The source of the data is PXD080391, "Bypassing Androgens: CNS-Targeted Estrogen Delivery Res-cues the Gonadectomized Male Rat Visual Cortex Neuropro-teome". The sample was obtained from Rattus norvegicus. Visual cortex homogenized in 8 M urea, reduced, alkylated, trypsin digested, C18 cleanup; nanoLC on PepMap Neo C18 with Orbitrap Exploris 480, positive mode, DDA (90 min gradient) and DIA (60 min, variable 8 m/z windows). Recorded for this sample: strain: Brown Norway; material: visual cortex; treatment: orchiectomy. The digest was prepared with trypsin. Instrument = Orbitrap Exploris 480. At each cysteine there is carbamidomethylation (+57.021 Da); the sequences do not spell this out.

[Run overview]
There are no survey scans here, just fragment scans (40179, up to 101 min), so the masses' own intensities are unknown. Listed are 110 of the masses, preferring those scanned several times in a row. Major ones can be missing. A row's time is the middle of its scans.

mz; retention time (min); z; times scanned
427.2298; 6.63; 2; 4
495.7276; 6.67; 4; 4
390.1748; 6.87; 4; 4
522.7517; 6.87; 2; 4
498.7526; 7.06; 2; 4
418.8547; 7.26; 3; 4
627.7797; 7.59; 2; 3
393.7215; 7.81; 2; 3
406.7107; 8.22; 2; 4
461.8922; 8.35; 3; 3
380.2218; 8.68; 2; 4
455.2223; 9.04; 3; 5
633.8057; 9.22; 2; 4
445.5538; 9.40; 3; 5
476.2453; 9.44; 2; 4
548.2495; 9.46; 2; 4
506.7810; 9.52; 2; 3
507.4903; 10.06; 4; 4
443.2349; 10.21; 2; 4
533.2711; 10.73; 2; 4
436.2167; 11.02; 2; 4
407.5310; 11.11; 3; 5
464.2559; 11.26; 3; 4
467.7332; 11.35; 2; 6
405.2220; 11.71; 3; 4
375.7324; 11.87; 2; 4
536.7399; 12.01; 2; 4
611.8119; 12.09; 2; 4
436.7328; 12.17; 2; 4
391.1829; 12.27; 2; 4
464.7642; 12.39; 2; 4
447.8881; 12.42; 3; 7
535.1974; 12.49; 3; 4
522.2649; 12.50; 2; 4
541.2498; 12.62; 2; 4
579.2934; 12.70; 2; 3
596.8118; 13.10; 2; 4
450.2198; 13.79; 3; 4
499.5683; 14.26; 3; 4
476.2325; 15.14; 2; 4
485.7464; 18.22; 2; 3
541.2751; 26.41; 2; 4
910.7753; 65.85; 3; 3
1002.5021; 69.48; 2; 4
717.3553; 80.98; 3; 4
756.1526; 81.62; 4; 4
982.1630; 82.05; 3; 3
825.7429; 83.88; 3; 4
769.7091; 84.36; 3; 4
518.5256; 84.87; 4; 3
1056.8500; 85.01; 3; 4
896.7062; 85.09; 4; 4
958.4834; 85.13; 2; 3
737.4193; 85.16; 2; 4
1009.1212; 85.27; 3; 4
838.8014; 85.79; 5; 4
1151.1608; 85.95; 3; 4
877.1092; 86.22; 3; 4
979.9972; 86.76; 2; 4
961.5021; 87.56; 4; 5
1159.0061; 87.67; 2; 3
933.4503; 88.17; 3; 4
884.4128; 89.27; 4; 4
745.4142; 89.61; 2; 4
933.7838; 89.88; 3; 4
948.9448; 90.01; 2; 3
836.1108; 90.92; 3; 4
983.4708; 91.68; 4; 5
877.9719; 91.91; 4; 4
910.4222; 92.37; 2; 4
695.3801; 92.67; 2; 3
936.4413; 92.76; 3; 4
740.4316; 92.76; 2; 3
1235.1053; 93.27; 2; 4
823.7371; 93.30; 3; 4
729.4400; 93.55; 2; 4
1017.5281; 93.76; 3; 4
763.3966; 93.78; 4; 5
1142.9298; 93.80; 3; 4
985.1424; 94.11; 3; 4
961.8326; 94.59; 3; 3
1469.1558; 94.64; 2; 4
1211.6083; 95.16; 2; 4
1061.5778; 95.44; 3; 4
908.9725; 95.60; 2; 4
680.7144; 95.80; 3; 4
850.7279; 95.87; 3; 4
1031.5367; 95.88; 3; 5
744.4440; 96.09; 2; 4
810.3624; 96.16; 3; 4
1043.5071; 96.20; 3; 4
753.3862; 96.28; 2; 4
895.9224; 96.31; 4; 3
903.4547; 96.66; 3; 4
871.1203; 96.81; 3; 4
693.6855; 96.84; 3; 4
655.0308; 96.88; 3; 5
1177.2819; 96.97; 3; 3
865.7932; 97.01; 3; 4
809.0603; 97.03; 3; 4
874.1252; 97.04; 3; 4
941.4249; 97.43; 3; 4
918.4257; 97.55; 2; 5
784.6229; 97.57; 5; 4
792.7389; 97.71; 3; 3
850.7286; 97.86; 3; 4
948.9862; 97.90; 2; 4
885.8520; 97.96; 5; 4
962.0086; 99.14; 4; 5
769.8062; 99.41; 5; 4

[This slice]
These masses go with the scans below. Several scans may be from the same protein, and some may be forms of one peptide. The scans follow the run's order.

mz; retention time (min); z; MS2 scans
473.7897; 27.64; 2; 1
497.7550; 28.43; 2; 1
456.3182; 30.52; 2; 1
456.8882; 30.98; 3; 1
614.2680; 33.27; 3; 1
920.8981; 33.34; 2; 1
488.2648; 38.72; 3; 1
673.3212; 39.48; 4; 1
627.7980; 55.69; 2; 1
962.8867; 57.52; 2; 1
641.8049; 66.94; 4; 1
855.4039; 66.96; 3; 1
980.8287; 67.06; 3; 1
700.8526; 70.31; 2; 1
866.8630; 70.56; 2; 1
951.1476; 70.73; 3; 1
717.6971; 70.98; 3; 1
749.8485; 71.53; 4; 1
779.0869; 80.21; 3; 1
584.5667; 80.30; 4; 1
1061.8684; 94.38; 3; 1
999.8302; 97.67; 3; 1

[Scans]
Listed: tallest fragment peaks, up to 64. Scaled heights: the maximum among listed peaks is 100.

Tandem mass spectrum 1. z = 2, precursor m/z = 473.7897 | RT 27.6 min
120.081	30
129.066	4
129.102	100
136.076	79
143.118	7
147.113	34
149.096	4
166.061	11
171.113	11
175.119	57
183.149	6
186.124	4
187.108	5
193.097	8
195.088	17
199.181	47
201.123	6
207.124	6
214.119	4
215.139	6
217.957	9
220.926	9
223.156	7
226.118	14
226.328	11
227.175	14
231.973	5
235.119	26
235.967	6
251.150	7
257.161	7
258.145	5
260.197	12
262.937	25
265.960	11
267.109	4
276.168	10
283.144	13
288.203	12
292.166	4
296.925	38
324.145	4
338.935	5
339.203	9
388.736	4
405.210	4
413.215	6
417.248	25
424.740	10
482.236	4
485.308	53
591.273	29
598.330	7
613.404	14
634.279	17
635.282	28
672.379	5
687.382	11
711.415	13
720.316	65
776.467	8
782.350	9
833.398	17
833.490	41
Best candidate: IGYKPQLK
Confidence: 0.99
Other possibilities: nothing close
Protein: Anaphase-promoting complex subunit CDC26 (Cdc26, Q6YDN7)
Assignments:
129.10	y1-H2O
136.08	Y immonium
143.12	a2
147.11	y1
171.11	b2
260.20	y2
339.20	PQL internal
388.74	y6^2+
417.25	y7^2+
485.31	y4
613.40	y5
687.38	b6
776.47	y6
833.49	y7

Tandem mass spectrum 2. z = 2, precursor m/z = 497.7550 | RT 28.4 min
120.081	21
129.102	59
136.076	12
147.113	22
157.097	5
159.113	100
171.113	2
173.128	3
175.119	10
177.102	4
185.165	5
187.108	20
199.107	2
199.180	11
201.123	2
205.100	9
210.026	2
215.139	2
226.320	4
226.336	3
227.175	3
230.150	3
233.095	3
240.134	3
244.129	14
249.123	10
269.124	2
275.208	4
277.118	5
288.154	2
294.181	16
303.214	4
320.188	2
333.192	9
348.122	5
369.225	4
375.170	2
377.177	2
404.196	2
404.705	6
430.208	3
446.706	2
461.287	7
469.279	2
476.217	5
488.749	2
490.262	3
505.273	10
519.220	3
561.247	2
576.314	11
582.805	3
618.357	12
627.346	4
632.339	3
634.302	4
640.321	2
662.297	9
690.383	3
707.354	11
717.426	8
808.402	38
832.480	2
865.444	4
Best candidate: SVTMDKWK
Confidence: 0.99
Other possibilities: nothing close
Protein: ADP-ribosylation factor GTPase-activating protein 1 (Arfgap1, Q62848)
Assignments:
129.10	y1-H2O
147.11	y1
159.11	a2
173.13	VT-CO internal
187.11	b2
201.12	VT internal
205.10	TM-CO internal
233.10	TM internal
244.13	DK internal
288.15	b3
333.19	y2
348.12	TMD internal
375.17	MDK internal
404.71	y6^2+
430.21	DKW internal
461.29	y3
476.22	TMDK internal
488.75	p-H2O^2+
561.25	MDKW internal
576.31	y4
707.35	y5
808.40	y6

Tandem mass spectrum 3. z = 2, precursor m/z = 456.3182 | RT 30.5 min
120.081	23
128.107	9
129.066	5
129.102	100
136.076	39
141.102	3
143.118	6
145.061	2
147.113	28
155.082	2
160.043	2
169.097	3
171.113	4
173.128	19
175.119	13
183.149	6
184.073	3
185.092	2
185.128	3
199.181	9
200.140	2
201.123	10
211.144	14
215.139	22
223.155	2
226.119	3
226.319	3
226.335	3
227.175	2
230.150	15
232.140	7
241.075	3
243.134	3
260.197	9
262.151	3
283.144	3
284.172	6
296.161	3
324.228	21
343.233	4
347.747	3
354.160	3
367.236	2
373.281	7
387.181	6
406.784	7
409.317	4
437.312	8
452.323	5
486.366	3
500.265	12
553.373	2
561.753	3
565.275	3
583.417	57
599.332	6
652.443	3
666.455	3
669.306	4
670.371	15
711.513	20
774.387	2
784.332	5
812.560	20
Best candidate: VTKPLLLK
Confidence: 0.99
Other possibilities: nothing close
Protein: Copine-6 (Cpne6, A6KH05)
Assignments:
129.10	y1-H2O
147.11	y1
173.13	a2
201.12	b2
260.20	y2
324.23	PLL internal
347.75	y6-NH3^2+
373.28	y3
406.78	y7^2+
437.31	PLLL internal
452.32	KPLL internal
486.37	y4
583.42	y5
652.44	b6
711.51	y6
812.56	y7

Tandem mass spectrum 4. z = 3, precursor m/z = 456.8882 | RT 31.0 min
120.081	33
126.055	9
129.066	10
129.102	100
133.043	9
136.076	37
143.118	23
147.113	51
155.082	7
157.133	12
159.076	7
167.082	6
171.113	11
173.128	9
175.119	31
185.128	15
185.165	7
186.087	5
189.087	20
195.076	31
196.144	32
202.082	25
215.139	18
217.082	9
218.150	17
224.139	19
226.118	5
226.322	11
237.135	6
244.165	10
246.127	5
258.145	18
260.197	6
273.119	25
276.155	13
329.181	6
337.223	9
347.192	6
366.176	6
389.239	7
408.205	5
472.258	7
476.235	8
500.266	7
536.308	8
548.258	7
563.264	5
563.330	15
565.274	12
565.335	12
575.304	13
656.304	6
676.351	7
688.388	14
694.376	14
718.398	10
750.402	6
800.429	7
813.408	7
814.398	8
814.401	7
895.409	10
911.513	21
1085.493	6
Best candidate: SENCKDVFIEK
Confidence: 0.99
Other possibilities: nothing close
Protein: Amyloid-beta A4 precursor protein-binding family A member 1 (Apba1, O35430)
Assignments:
120.08	F immonium
129.10	y1-H2O
133.04	C(cam) immonium
147.11	y1
189.09	a2
217.08	b2
258.15	y2-H2O
276.16	y2
389.24	y3
536.31	y4
750.40	y6

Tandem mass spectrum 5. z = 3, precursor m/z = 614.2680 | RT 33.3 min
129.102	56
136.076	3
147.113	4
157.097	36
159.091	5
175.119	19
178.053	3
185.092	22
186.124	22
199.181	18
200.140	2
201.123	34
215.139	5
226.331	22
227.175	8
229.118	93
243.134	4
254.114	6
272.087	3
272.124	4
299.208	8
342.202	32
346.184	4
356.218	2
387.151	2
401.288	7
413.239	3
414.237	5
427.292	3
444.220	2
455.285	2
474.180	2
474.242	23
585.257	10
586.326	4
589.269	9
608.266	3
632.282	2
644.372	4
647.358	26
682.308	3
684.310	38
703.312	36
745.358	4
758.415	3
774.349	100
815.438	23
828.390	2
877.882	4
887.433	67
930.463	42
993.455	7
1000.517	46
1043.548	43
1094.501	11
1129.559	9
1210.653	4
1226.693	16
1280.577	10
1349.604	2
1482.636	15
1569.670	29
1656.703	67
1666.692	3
Best candidate: SPSSDSWTCADASTGRR
Confidence: 0.99
Other possibilities: nothing close
Protein: ADP-ribosylation factor GTPase-activating protein 1 (Arfgap1, Q62848)
Assignments:
157.10	a2
159.09	W immonium
175.12	y1
185.09	b2
254.11	b3-H2O
272.12	b3
387.15	PSSD internal
474.18	b5
585.26	y16^3+
608.27	p-H2O^3+
632.28	y11-NH3^2+
647.36	y6
684.31	y12^2+
745.36	y7-NH3
993.46	y9
1094.50	y10
1280.58	y11
1349.60	y12-H2O
1482.64	y13
1569.67	y14
1656.70	y15
Further peaks fit a co-eluting peptide: VEIIANDQGNR, charge 2, m/z 614.82; its peaks: b2 229.12, b3 342.20, y3 346.18, b4 455.29, y4 474.24, y5 589.27, y6 703.31, y7 774.35, y8 887.43, y9 1000.52, y10 1129.56

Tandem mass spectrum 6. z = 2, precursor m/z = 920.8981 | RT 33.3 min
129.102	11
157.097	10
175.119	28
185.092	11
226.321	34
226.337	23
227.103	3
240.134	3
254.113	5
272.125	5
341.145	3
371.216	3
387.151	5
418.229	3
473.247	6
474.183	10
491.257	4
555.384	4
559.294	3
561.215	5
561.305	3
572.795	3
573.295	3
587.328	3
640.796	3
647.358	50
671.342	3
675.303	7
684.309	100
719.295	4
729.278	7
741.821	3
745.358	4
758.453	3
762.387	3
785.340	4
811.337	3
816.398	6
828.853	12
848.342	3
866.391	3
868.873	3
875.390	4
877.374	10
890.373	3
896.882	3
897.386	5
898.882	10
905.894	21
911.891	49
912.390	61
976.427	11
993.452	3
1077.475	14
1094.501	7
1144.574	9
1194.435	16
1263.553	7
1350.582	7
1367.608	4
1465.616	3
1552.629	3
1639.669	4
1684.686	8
Same neutral mass as scan 5, at another charge and at about the same time. The peaks in common include scan 5's b2, b3, b5, y1, y6, y9, y10 and y12^2+.
Best candidate: SPSSDSWTCADASTGRR
Confidence: 0.99
Other possibilities: nothing close
Protein: ADP-ribosylation factor GTPase-activating protein 1 (Arfgap1, Q62848)
Assignments:
157.10	a2
175.12	y1
185.09	b2
254.11	b3-H2O
272.13	b3
341.15	b4-H2O
371.22	y3-NH3
387.15	PSSD internal
474.18	b5
559.29	y5-NH3
561.22	b6
640.80	y11^2+
647.36	y6
675.30	y12-H2O^2+
684.31	y12^2+
729.28	b7-H2O
741.82	y13^2+
745.36	y7-NH3
762.39	y7
785.34	y14^2+
816.40	y8-NH3
828.85	y15^2+
848.34	b8
868.87	y16-NH3^2+
877.37	y16^2+
911.89	p-H2O^2+
912.39	p-NH3^2+
976.43	y9-NH3
993.45	y9
1077.48	y10-NH3
1094.50	y10
1194.44	b11
1263.55	y11-NH3
1350.58	y12-NH3
1367.61	y12
1465.62	y13-NH3
1639.67	y15-NH3

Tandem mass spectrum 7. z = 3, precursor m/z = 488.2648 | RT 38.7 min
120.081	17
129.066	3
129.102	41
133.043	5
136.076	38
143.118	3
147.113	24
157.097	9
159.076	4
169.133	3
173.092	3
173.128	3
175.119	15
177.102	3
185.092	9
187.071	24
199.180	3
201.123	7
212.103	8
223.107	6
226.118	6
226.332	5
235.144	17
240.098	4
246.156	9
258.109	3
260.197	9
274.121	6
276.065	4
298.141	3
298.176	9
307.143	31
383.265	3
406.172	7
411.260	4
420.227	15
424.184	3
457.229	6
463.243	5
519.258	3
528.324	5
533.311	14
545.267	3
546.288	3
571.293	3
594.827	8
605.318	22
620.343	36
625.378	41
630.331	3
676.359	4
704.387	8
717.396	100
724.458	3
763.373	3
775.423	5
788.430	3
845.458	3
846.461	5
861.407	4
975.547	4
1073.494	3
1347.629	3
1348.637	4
Best candidate: YVGFGNTVPPQKR
Confidence: 0.90
Other possibilities: nothing close
Protein: ADP-ribosylation factor GTPase-activating protein 1 (Arfgap1, Q62848)
Assignments:
120.08	F immonium
136.08	Y immonium
175.12	y1
235.14	a2
298.18	TVP internal
528.32	y4
625.38	y5
724.46	y6
Further peaks fit a co-eluting peptide: VPQSTKAEMEAAVAACKR, charge 4, m/z 487.50; its peaks: y3 463.24, y5 605.32, y6 704.39, y7 775.42, y8 846.46

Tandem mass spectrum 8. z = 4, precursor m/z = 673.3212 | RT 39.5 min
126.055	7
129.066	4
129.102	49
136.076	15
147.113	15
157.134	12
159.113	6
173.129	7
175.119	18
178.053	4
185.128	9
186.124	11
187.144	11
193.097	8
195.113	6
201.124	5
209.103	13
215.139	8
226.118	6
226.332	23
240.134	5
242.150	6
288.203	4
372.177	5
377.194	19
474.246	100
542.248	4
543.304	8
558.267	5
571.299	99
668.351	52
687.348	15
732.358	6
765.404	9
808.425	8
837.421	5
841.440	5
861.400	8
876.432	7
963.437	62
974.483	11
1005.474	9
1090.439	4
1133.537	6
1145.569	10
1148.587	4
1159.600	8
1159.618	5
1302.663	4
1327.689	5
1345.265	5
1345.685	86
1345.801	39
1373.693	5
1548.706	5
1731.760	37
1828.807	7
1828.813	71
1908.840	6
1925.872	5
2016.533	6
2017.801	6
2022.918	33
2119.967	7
Best candidate: AHPAPPPPPPPQEEEEERGECLAR
Confidence: 0.90
Other possibilities: nothing close
Protein: Amyloid-beta A4 precursor protein-binding family A member 1 (Apba1, O35430)
Assignments:
157.13	LA-CO internal
175.12	y1
185.13	LA internal
195.11	PP internal
209.10	b2
226.12	PQ internal
377.19	b4
474.25	b5
543.30	a6
571.30	b6
668.35	b7
765.40	b8
963.44	y16^2+
1731.76	y14
1828.81	y15
1908.84	y16-NH3
1925.87	y16
2022.92	y17
2119.97	y18

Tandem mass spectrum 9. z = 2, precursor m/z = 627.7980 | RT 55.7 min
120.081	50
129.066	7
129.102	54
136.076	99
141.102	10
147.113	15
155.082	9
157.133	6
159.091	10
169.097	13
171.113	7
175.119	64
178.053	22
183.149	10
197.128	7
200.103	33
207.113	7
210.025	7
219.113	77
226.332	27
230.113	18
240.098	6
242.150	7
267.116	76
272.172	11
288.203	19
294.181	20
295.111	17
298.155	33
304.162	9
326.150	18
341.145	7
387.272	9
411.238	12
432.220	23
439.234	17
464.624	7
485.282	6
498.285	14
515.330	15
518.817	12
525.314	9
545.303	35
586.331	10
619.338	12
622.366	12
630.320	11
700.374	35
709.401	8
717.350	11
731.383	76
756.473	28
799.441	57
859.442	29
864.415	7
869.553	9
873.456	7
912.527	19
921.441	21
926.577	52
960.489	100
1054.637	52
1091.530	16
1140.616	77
Best candidate: YMTQWIQER
Confidence: 0.99
Other possibilities: nothing close
Protein: Glycerophosphocholine cholinephosphodiesterase ENPP6 (Enpp6, B0BND0)
Assignments:
136.08	Y immonium
159.09	W immonium
175.12	y1
267.12	a2
295.11	b2
304.16	y2
432.22	y3
545.30	y4
731.38	y5
859.44	y6
960.49	y7
1091.53	y8
Further peaks fit a co-eluting peptide: AQQGLQLQVLR, charge 2, m/z 627.37; its peaks: b2 200.10, y2 288.20, y3 387.27, y4 515.33, y6 756.47, y7 869.55, y8 926.58, y9 1054.64

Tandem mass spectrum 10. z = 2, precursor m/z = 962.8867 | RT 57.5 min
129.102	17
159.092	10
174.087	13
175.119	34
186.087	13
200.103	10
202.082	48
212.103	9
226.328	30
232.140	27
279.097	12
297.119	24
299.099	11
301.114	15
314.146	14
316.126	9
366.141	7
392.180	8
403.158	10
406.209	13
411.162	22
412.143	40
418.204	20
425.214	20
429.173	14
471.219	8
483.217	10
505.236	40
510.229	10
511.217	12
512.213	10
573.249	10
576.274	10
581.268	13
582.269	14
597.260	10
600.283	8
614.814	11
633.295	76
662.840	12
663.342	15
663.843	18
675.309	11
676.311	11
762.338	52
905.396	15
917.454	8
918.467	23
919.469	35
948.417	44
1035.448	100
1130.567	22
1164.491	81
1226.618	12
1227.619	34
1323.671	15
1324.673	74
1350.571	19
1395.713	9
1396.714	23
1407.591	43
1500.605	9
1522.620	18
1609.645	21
Best candidate: NSNSDGWESWEGASGEGR
Confidence: 0.99
Other possibilities: nothing close
Protein: ADP-ribosylation factor GTPase-activating protein 1 (Arfgap1, Q62848)
Assignments:
159.09	W immonium
174.09	a2
175.12	y1
202.08	b2
232.14	y2
299.10	b3-NH3
316.13	b3
403.16	b4
418.20	y4
505.24	y5
576.27	y6
633.30	y7
762.34	y8
948.42	y9
1035.45	y10
1164.49	y11
1350.57	y12
1407.59	y13
1522.62	y14
1609.65	y15
Further peaks fit a co-eluting peptide: QGQDVAPPPNPGDQIFNK, charge 2, m/z 961.47; its peaks: b2 186.09, b3 314.15, b4 429.17, y8 918.47, y11 1226.62, y12 1323.67

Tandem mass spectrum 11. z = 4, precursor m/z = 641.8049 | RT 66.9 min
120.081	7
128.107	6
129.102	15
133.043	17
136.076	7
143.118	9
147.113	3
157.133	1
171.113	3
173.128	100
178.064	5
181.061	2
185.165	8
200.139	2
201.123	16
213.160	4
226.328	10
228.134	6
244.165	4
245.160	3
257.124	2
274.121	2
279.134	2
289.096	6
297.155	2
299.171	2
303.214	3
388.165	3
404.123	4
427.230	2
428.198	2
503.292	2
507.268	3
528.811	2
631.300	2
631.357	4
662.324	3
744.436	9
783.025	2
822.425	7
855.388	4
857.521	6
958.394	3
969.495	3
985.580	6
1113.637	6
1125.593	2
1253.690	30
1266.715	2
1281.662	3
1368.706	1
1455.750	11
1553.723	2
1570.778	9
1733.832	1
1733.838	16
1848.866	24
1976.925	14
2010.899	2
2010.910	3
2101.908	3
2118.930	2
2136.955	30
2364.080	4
Best candidate: TVGGICQDYDSDKRFPAFGFGAR
Confidence: 0.99
Other possibilities: nothing close
Protein: Copine-6 (Cpne6, A6KH05)
Assignments:
120.08	F immonium
133.04	C(cam) immonium
136.08	Y immonium
143.12	GI-CO internal
171.11	GI internal
173.13	a2
201.12	b2
228.13	GGI internal
274.12	IC internal
289.10	CQ internal
297.16	b4-H2O
388.17	GGIC internal
404.12	CQD internal
507.27	y5
822.43	y8
969.50	y9
1125.59	y10
1253.69	y11
1368.71	y12
1455.75	y13
1570.78	y14
1733.84	y15
1848.87	y16
1976.93	y17
2118.93	y18-H2O
2136.96	y18
2364.08	y21

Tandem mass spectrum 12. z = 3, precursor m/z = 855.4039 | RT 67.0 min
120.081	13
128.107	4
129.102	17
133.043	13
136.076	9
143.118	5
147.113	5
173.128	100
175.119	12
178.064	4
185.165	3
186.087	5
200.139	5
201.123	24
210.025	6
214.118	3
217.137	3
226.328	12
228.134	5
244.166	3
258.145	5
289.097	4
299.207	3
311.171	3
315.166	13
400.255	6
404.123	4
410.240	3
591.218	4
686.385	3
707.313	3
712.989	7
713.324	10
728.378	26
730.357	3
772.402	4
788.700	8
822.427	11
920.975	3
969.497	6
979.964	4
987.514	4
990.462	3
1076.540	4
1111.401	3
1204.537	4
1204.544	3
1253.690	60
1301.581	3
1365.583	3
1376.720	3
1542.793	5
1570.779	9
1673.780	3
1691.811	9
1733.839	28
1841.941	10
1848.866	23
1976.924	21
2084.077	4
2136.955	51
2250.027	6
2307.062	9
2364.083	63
Same neutral mass as scan 11, in a different charge state and at about the same time. Shared peaks include scan 11's y9, y11, y14, y15, y16, y17, y18 and y21.
Best candidate: TVGGICQDYDSDKRFPAFGFGAR
Confidence: 0.99
Other possibilities: nothing close
Protein: Copine-6 (Cpne6, A6KH05)
Assignments:
120.08	F immonium
133.04	C(cam) immonium
136.08	Y immonium
173.13	a2
175.12	y1
201.12	b2
214.12	VGG internal
228.13	GGI internal
258.15	b3
289.10	CQ internal
315.17	b4
404.12	CQD internal
410.24	b5-H2O
728.38	y13^2+
788.70	y21^3+
822.43	y8
969.50	y9
979.96	y17-H2O^2+
1253.69	y11
1570.78	y14
1733.84	y15
1848.87	y16
1976.92	y17
2136.96	y18
2250.03	y19
2307.06	y20
2364.08	y21

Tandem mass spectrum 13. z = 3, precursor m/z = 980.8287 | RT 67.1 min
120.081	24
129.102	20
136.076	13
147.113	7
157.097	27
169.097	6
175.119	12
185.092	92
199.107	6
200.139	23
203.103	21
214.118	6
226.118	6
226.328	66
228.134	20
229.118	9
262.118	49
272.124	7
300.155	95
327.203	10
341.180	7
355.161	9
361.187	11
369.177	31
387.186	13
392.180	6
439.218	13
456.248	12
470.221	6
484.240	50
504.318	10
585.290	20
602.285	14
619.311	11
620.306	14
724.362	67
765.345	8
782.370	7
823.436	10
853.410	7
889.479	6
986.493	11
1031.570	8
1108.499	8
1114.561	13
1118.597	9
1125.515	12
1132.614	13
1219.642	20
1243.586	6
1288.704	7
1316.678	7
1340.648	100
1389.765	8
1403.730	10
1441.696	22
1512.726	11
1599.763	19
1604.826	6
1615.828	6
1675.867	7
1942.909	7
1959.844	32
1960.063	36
Best candidate: QVVEYYASQGISPGAPRPSTPAVTPSPSP
Confidence: 0.90
Other possibilities: nothing close
Protein: Copine-6 (Cpne6, A6KH05)
Assignments:
136.08	Y immonium
185.09	y2-H2O
200.14	a2
203.10	y2
226.12	PGA internal
228.13	b2
272.12	SPS internal
300.16	y3
327.20	b3
369.18	y4-H2O
387.19	y4
392.18	VEY internal
439.22	b4-NH3
456.25	b4
484.24	y5
585.29	y6
602.29	b5-NH3
619.31	b5
765.35	b6-NH3
782.37	b6
853.41	b7
1108.50	b10-NH3
1125.52	b10
1615.83	y17

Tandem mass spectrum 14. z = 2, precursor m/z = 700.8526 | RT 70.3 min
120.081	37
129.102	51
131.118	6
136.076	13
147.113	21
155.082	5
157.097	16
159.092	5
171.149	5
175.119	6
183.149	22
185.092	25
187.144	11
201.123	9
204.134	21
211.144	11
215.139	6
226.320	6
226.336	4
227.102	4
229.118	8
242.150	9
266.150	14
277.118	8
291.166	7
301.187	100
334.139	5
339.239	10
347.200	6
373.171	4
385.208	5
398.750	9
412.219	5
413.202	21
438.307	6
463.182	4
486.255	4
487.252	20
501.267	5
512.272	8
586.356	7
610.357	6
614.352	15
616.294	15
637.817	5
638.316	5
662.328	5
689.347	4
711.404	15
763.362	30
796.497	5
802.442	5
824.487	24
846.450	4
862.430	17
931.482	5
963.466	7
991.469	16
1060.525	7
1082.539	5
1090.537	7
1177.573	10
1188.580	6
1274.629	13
Best candidate: GWRDVTTFFSGK
Confidence: 0.90
Other possibilities: nothing close
Protein: ADP-ribosylation factor GTPase-activating protein 1 (Arfgap1, Q62848)
Assignments:
120.08	F immonium
129.10	y1-H2O
147.11	y1
159.09	W immonium
204.13	y2
291.17	y3
963.47	b8

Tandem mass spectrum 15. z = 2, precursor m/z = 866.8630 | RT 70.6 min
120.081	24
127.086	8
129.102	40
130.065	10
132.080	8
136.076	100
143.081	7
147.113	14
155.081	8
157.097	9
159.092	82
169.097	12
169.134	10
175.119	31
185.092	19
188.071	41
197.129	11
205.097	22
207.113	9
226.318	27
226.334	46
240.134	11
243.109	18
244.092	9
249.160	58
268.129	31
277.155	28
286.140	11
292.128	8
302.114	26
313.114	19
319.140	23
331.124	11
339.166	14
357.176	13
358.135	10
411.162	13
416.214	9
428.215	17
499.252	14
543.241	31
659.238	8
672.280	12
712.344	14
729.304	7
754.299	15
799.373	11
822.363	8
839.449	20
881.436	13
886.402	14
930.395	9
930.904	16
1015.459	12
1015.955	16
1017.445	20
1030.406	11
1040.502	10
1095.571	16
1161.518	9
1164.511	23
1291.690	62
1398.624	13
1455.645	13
Best candidate: AAPSTAADEGWDNQNW
Confidence: 0.90
Other possibilities: nothing close
Protein: ADP-ribosylation factor GTPase-activating protein 1 (Arfgap1, Q62848)
Assignments:
143.08	b2
159.09	W immonium
205.10	y1
240.13	b3
302.11	y2-NH3
319.14	y2
428.22	b5
499.25	b6
659.24	y5-NH3
1030.41	y8-H2O

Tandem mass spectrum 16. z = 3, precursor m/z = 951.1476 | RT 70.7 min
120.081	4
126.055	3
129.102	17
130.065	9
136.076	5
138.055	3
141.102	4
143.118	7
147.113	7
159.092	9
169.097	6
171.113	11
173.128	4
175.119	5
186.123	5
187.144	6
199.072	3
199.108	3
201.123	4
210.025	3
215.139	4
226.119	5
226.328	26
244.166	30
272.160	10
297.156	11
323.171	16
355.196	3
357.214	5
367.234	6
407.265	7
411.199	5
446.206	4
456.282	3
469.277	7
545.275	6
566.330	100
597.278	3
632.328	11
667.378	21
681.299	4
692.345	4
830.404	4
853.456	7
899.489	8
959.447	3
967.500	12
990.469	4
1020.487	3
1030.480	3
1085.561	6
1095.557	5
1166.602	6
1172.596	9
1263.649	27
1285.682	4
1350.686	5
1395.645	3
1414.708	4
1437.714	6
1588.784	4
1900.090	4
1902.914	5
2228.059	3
Best candidate: VATLAEGKEWSLESSPAQNWTPPQPK
Confidence: 0.99
Other possibilities: nothing close
Protein: ADP-ribosylation factor GTPase-activating protein 1 (Arfgap1, Q62848)
Assignments:
129.10	y1-H2O
141.10	PA-CO internal
143.12	a2
147.11	y1
159.09	W immonium
169.10	PA internal
171.11	b2
173.13	SL-CO internal
186.12	GK internal
187.14	TL-CO internal
199.11	TP internal
201.12	SL internal
215.14	TL internal
226.12	PQ internal
244.17	y2
272.16	b3
297.16	PAQ internal
323.17	PPQ internal
355.20	y3-NH3
357.21	ATLA internal
367.23	b4-H2O
411.20	PAQN internal
456.28	b5
469.28	y4
566.33	y5
597.28	PAQNW internal
632.33	y11^2+
667.38	y6
853.46	y7
899.49	b9
967.50	y8
1085.56	b10
1095.56	y9
1166.60	y10
1172.60	b11
1263.65	y11
1285.68	b12
1350.69	y12
1437.71	y13
1588.78	b15

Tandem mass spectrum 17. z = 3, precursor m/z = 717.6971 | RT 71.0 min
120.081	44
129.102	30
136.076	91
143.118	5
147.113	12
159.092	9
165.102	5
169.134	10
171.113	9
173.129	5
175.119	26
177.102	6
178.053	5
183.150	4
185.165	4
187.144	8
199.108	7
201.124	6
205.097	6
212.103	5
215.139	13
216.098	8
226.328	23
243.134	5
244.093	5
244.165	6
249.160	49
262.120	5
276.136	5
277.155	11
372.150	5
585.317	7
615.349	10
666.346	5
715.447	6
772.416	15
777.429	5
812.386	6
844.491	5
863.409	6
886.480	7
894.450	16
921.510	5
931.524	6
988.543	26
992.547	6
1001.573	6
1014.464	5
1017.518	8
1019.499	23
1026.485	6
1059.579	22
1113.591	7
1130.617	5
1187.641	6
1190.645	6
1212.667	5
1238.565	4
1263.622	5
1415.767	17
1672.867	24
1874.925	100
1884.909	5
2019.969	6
Best candidate: LYSDEQWVEVERTEVLR
Confidence: 0.99
Other possibilities: nothing close
Protein: Copine-6 (Cpne6, A6KH05)
Assignments:
136.08	Y immonium
159.09	W immonium
175.12	y1
249.16	a2
277.16	b2
615.35	y10^2+
772.42	y12^2+
894.45	y14^2+
1001.57	y8
1019.50	y16^2+
1113.59	y9-NH3
1130.62	y9
1212.67	y10-NH3
1415.77	y11
1672.87	y13
1874.93	y15
2019.97	y16-H2O

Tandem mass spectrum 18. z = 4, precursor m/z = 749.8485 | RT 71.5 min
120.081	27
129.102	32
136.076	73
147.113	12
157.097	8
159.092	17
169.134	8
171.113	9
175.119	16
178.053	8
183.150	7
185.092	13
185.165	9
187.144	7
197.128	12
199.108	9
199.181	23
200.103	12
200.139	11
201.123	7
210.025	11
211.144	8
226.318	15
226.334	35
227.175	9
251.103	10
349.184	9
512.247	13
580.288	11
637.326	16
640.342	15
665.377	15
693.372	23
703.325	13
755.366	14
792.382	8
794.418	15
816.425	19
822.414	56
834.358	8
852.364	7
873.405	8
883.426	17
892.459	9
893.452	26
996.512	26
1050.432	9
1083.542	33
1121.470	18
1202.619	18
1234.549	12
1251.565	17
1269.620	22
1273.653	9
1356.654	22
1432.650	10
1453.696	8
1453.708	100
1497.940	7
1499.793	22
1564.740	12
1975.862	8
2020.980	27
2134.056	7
Best candidate: FREFLEAQDDYEPSWSLQDKYSSR
Confidence: 0.99
Other possibilities: nothing close
Protein: ADP-ribosylation factor GTPase-activating protein 1 (Arfgap1, Q62848)
Assignments:
120.08	F immonium
136.08	Y immonium
157.10	PS-CO internal
159.09	W immonium
175.12	y1
185.09	PS internal
200.10	AQ internal
201.12	SL internal
251.10	YS internal
349.18	y3
512.25	y4
580.29	b4
640.34	y5
665.38	a5
693.37	b5
755.37	y6
794.42	a6
822.41	b6
873.41	y14^2+
883.43	y7
893.45	b7
996.51	y8
1083.54	y9
1251.57	b10
1269.62	y10
1356.65	y11
1453.71	y12
1564.74	y13-H2O
1975.86	y16

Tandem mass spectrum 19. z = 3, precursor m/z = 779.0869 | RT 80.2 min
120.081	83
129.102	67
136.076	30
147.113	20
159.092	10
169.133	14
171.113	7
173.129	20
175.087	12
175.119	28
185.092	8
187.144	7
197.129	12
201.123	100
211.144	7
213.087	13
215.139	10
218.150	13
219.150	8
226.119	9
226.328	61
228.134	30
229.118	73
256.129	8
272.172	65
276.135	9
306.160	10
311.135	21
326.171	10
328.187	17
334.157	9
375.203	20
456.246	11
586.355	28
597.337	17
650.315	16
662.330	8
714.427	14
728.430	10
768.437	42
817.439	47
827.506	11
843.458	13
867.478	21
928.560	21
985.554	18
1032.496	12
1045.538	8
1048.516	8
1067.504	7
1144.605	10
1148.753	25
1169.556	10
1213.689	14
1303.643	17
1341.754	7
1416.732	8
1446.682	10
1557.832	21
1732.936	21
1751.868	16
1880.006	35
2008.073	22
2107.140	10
Best candidate: DIVQFVPFRDFKDAAPSALAK
Confidence: 0.99
Other possibilities: nothing close
Protein: Copine-6 (Cpne6, A6KH05)
Assignments:
120.08	F immonium
129.10	y1-H2O
147.11	y1
201.12	a2
218.15	y2
229.12	b2
256.13	APS internal
328.19	b3
375.20	VQF internal
456.25	b4
586.36	y6
728.43	y8
817.44	y15^2+
843.46	y9
1732.94	y16
1880.01	y17
2008.07	y18
2107.14	y19

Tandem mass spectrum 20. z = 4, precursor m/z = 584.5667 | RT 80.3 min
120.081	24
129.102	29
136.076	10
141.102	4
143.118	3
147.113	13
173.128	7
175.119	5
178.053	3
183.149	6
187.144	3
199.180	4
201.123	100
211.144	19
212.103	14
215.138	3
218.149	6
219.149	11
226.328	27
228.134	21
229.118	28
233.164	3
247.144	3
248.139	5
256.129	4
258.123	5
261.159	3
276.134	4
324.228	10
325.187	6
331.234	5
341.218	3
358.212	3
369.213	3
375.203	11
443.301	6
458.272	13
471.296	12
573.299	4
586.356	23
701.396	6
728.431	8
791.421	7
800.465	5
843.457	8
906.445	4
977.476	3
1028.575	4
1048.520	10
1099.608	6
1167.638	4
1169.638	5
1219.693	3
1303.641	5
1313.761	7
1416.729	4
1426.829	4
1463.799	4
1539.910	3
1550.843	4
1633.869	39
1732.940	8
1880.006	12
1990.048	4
The same neutral mass as scan 19, at another charge and at about the same time. The peaks in common include scan 19's b2, y1, y2, y6, y8, y9, y16 and y17.
Best candidate: DIVQFVPFRDFKDAAPSALAK
Confidence: 0.99
Other possibilities: nothing close
Protein: Copine-6 (Cpne6, A6KH05)
Assignments:
120.08	F immonium
129.10	y1-H2O
147.11	y1
201.12	a2
218.15	y2
219.15	FV-CO internal
228.13	VQ internal
229.12	b2
247.14	FV internal
248.14	QF-CO internal
256.13	APS internal
276.13	QF internal
331.23	y3
341.22	IVQ internal
369.21	PSAL internal
375.20	VQF internal
471.30	y5-H2O
586.36	y6
728.43	y8
791.42	PFRDFK internal
843.46	y9
1633.87	y15
1732.94	y16
1880.01	y17
1990.05	y18-H2O

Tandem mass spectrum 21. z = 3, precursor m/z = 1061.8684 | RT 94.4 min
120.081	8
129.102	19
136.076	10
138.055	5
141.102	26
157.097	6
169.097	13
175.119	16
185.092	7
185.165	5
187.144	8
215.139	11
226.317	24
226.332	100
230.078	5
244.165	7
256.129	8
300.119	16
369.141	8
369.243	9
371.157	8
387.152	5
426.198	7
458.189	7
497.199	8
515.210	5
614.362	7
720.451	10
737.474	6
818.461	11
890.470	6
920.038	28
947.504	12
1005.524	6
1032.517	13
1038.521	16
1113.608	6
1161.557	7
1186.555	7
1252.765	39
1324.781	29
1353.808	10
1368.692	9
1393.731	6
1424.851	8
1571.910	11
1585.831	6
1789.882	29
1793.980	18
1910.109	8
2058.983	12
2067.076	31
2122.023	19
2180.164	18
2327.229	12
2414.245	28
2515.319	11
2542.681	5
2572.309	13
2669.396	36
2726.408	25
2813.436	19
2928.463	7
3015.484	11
Best candidate: APSDSGPGTSFLGSEPAWDNNLFVPLPVRR
Confidence: 0.99
Other possibilities: nothing close
Protein: Phytanoyl-CoA dioxygenase domain-containing protein 1 (Phyhd1, Q5BJP9)
Assignments:
120.08	F immonium
141.10	a2
157.10	PS-CO internal
169.10	b2
175.12	y1
185.09	PS internal
230.08	DN internal
256.13	b3
300.12	PSD internal
369.24	y6^2+
371.16	b4
387.15	PSDS internal
458.19	b5
497.20	b6-H2O
515.21	b6
720.45	y6-NH3
737.47	y6
1005.52	y17^2+
1324.78	y11
1793.98	y15
2067.08	y18
2180.16	y19
2327.23	y20
2414.25	y21
2515.32	y22
2572.31	y23
2669.40	y24
2726.41	y25
2813.44	y26
2928.46	y27
3015.48	y28

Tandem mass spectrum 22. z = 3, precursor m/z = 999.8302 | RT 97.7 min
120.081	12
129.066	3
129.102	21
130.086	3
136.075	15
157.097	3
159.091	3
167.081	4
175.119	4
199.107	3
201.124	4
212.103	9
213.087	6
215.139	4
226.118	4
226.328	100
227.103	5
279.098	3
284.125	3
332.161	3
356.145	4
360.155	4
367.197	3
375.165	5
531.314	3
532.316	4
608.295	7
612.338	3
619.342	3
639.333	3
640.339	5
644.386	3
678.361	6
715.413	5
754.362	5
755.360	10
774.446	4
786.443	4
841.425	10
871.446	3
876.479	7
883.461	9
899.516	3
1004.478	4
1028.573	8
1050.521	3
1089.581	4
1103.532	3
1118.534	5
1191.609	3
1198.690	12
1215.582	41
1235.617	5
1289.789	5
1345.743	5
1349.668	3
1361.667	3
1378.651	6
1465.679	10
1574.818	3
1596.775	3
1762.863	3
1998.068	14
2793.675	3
Best candidate: GVKVDYLTPDFPSLSYPNYYTLMTGR
Confidence: 0.90
Other possibilities: nothing close
Protein: Glycerophosphocholine cholinephosphodiesterase ENPP6 (Enpp6, B0BND0)
Assignments:
120.08	F immonium
129.10	a2
136.08	Y immonium
157.10	b2
175.12	y1
332.16	FPS internal
360.16	PDF internal
375.17	YPN internal
608.30	y10^2+
678.36	y6
841.43	y7
876.48	b8
1004.48	y8
1118.53	y9
1215.58	y10
1378.65	y11
1465.68	y12
1762.86	y15

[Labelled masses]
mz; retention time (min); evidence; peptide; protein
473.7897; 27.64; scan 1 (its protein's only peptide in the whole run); IGYKPQLK; Cdc26 (rests on one peptide)
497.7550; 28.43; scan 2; SVTMDKWK; Arfgap1
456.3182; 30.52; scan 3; VTKPLLLK; Cpne6
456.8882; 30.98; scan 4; SENCKDVFIEK; Apba1
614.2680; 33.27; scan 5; SPSSDSWTCADASTGRR; Arfgap1
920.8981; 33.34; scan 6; SPSSDSWTCADASTGRR; Arfgap1
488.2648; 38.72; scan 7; YVGFGNTVPPQKR; Arfgap1
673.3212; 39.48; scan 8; AHPAPPPPPPPQEEEEERGECLAR; Apba1
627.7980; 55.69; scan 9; YMTQWIQER; Enpp6
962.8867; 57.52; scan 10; NSNSDGWESWEGASGEGR; Arfgap1
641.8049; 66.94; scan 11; TVGGICQDYDSDKRFPAFGFGAR; Cpne6
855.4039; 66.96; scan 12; TVGGICQDYDSDKRFPAFGFGAR; Cpne6
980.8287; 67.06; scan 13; QVVEYYASQGISPGAPRPSTPAVTPSPSP; Cpne6
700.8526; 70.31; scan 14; GWRDVTTFFSGK; Arfgap1
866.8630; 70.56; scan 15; AAPSTAADEGWDNQNW; Arfgap1
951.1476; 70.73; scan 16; VATLAEGKEWSLESSPAQNWTPPQPK; Arfgap1
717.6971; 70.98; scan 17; LYSDEQWVEVERTEVLR; Cpne6
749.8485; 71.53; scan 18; FREFLEAQDDYEPSWSLQDKYSSR; Arfgap1
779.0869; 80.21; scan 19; DIVQFVPFRDFKDAAPSALAK; Cpne6
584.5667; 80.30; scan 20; DIVQFVPFRDFKDAAPSALAK; Cpne6
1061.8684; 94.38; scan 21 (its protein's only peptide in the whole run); APSDSGPGTSFLGSEPAWDNNLFVPLPVRR; Phyhd1 (rests on one peptide)
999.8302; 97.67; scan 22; GVKVDYLTPDFPSLSYPNYYTLMTGR; Enpp6

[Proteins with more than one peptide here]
- Scans 2, 5, 6, 7, 10, 14, 15, 16 and 18: 8 peptides of ADP-ribosylation factor GTPase-activating protein 1 (Arfgap1, Q62848). These scans cover residues 61-68, 83-106, 115-140, 183-195, 286-297, 342-358, 376-393 and 400-415 of its 415 residues.
- Scans 3, 11, 12, 13, 17, 19 and 20: 5 peptides of Copine-6 (Cpne6, A6KH05). These scans cover residues 48-64, 123-130, 343-365, 500-520 and 529-557 of its 557 residues.
- Scans 4 and 8: 2 peptides of Amyloid-beta A4 precursor protein-binding family A member 1 (Apba1, O35430). These scans cover residues 55-78 and 653-663 of its 839 residues.
- Scans 9 and 22: 2 peptides of Glycerophosphocholine cholinephosphodiesterase ENPP6 (Enpp6, B0BND0). These scans cover residues 57-82 and 219-227 of its 440 residues.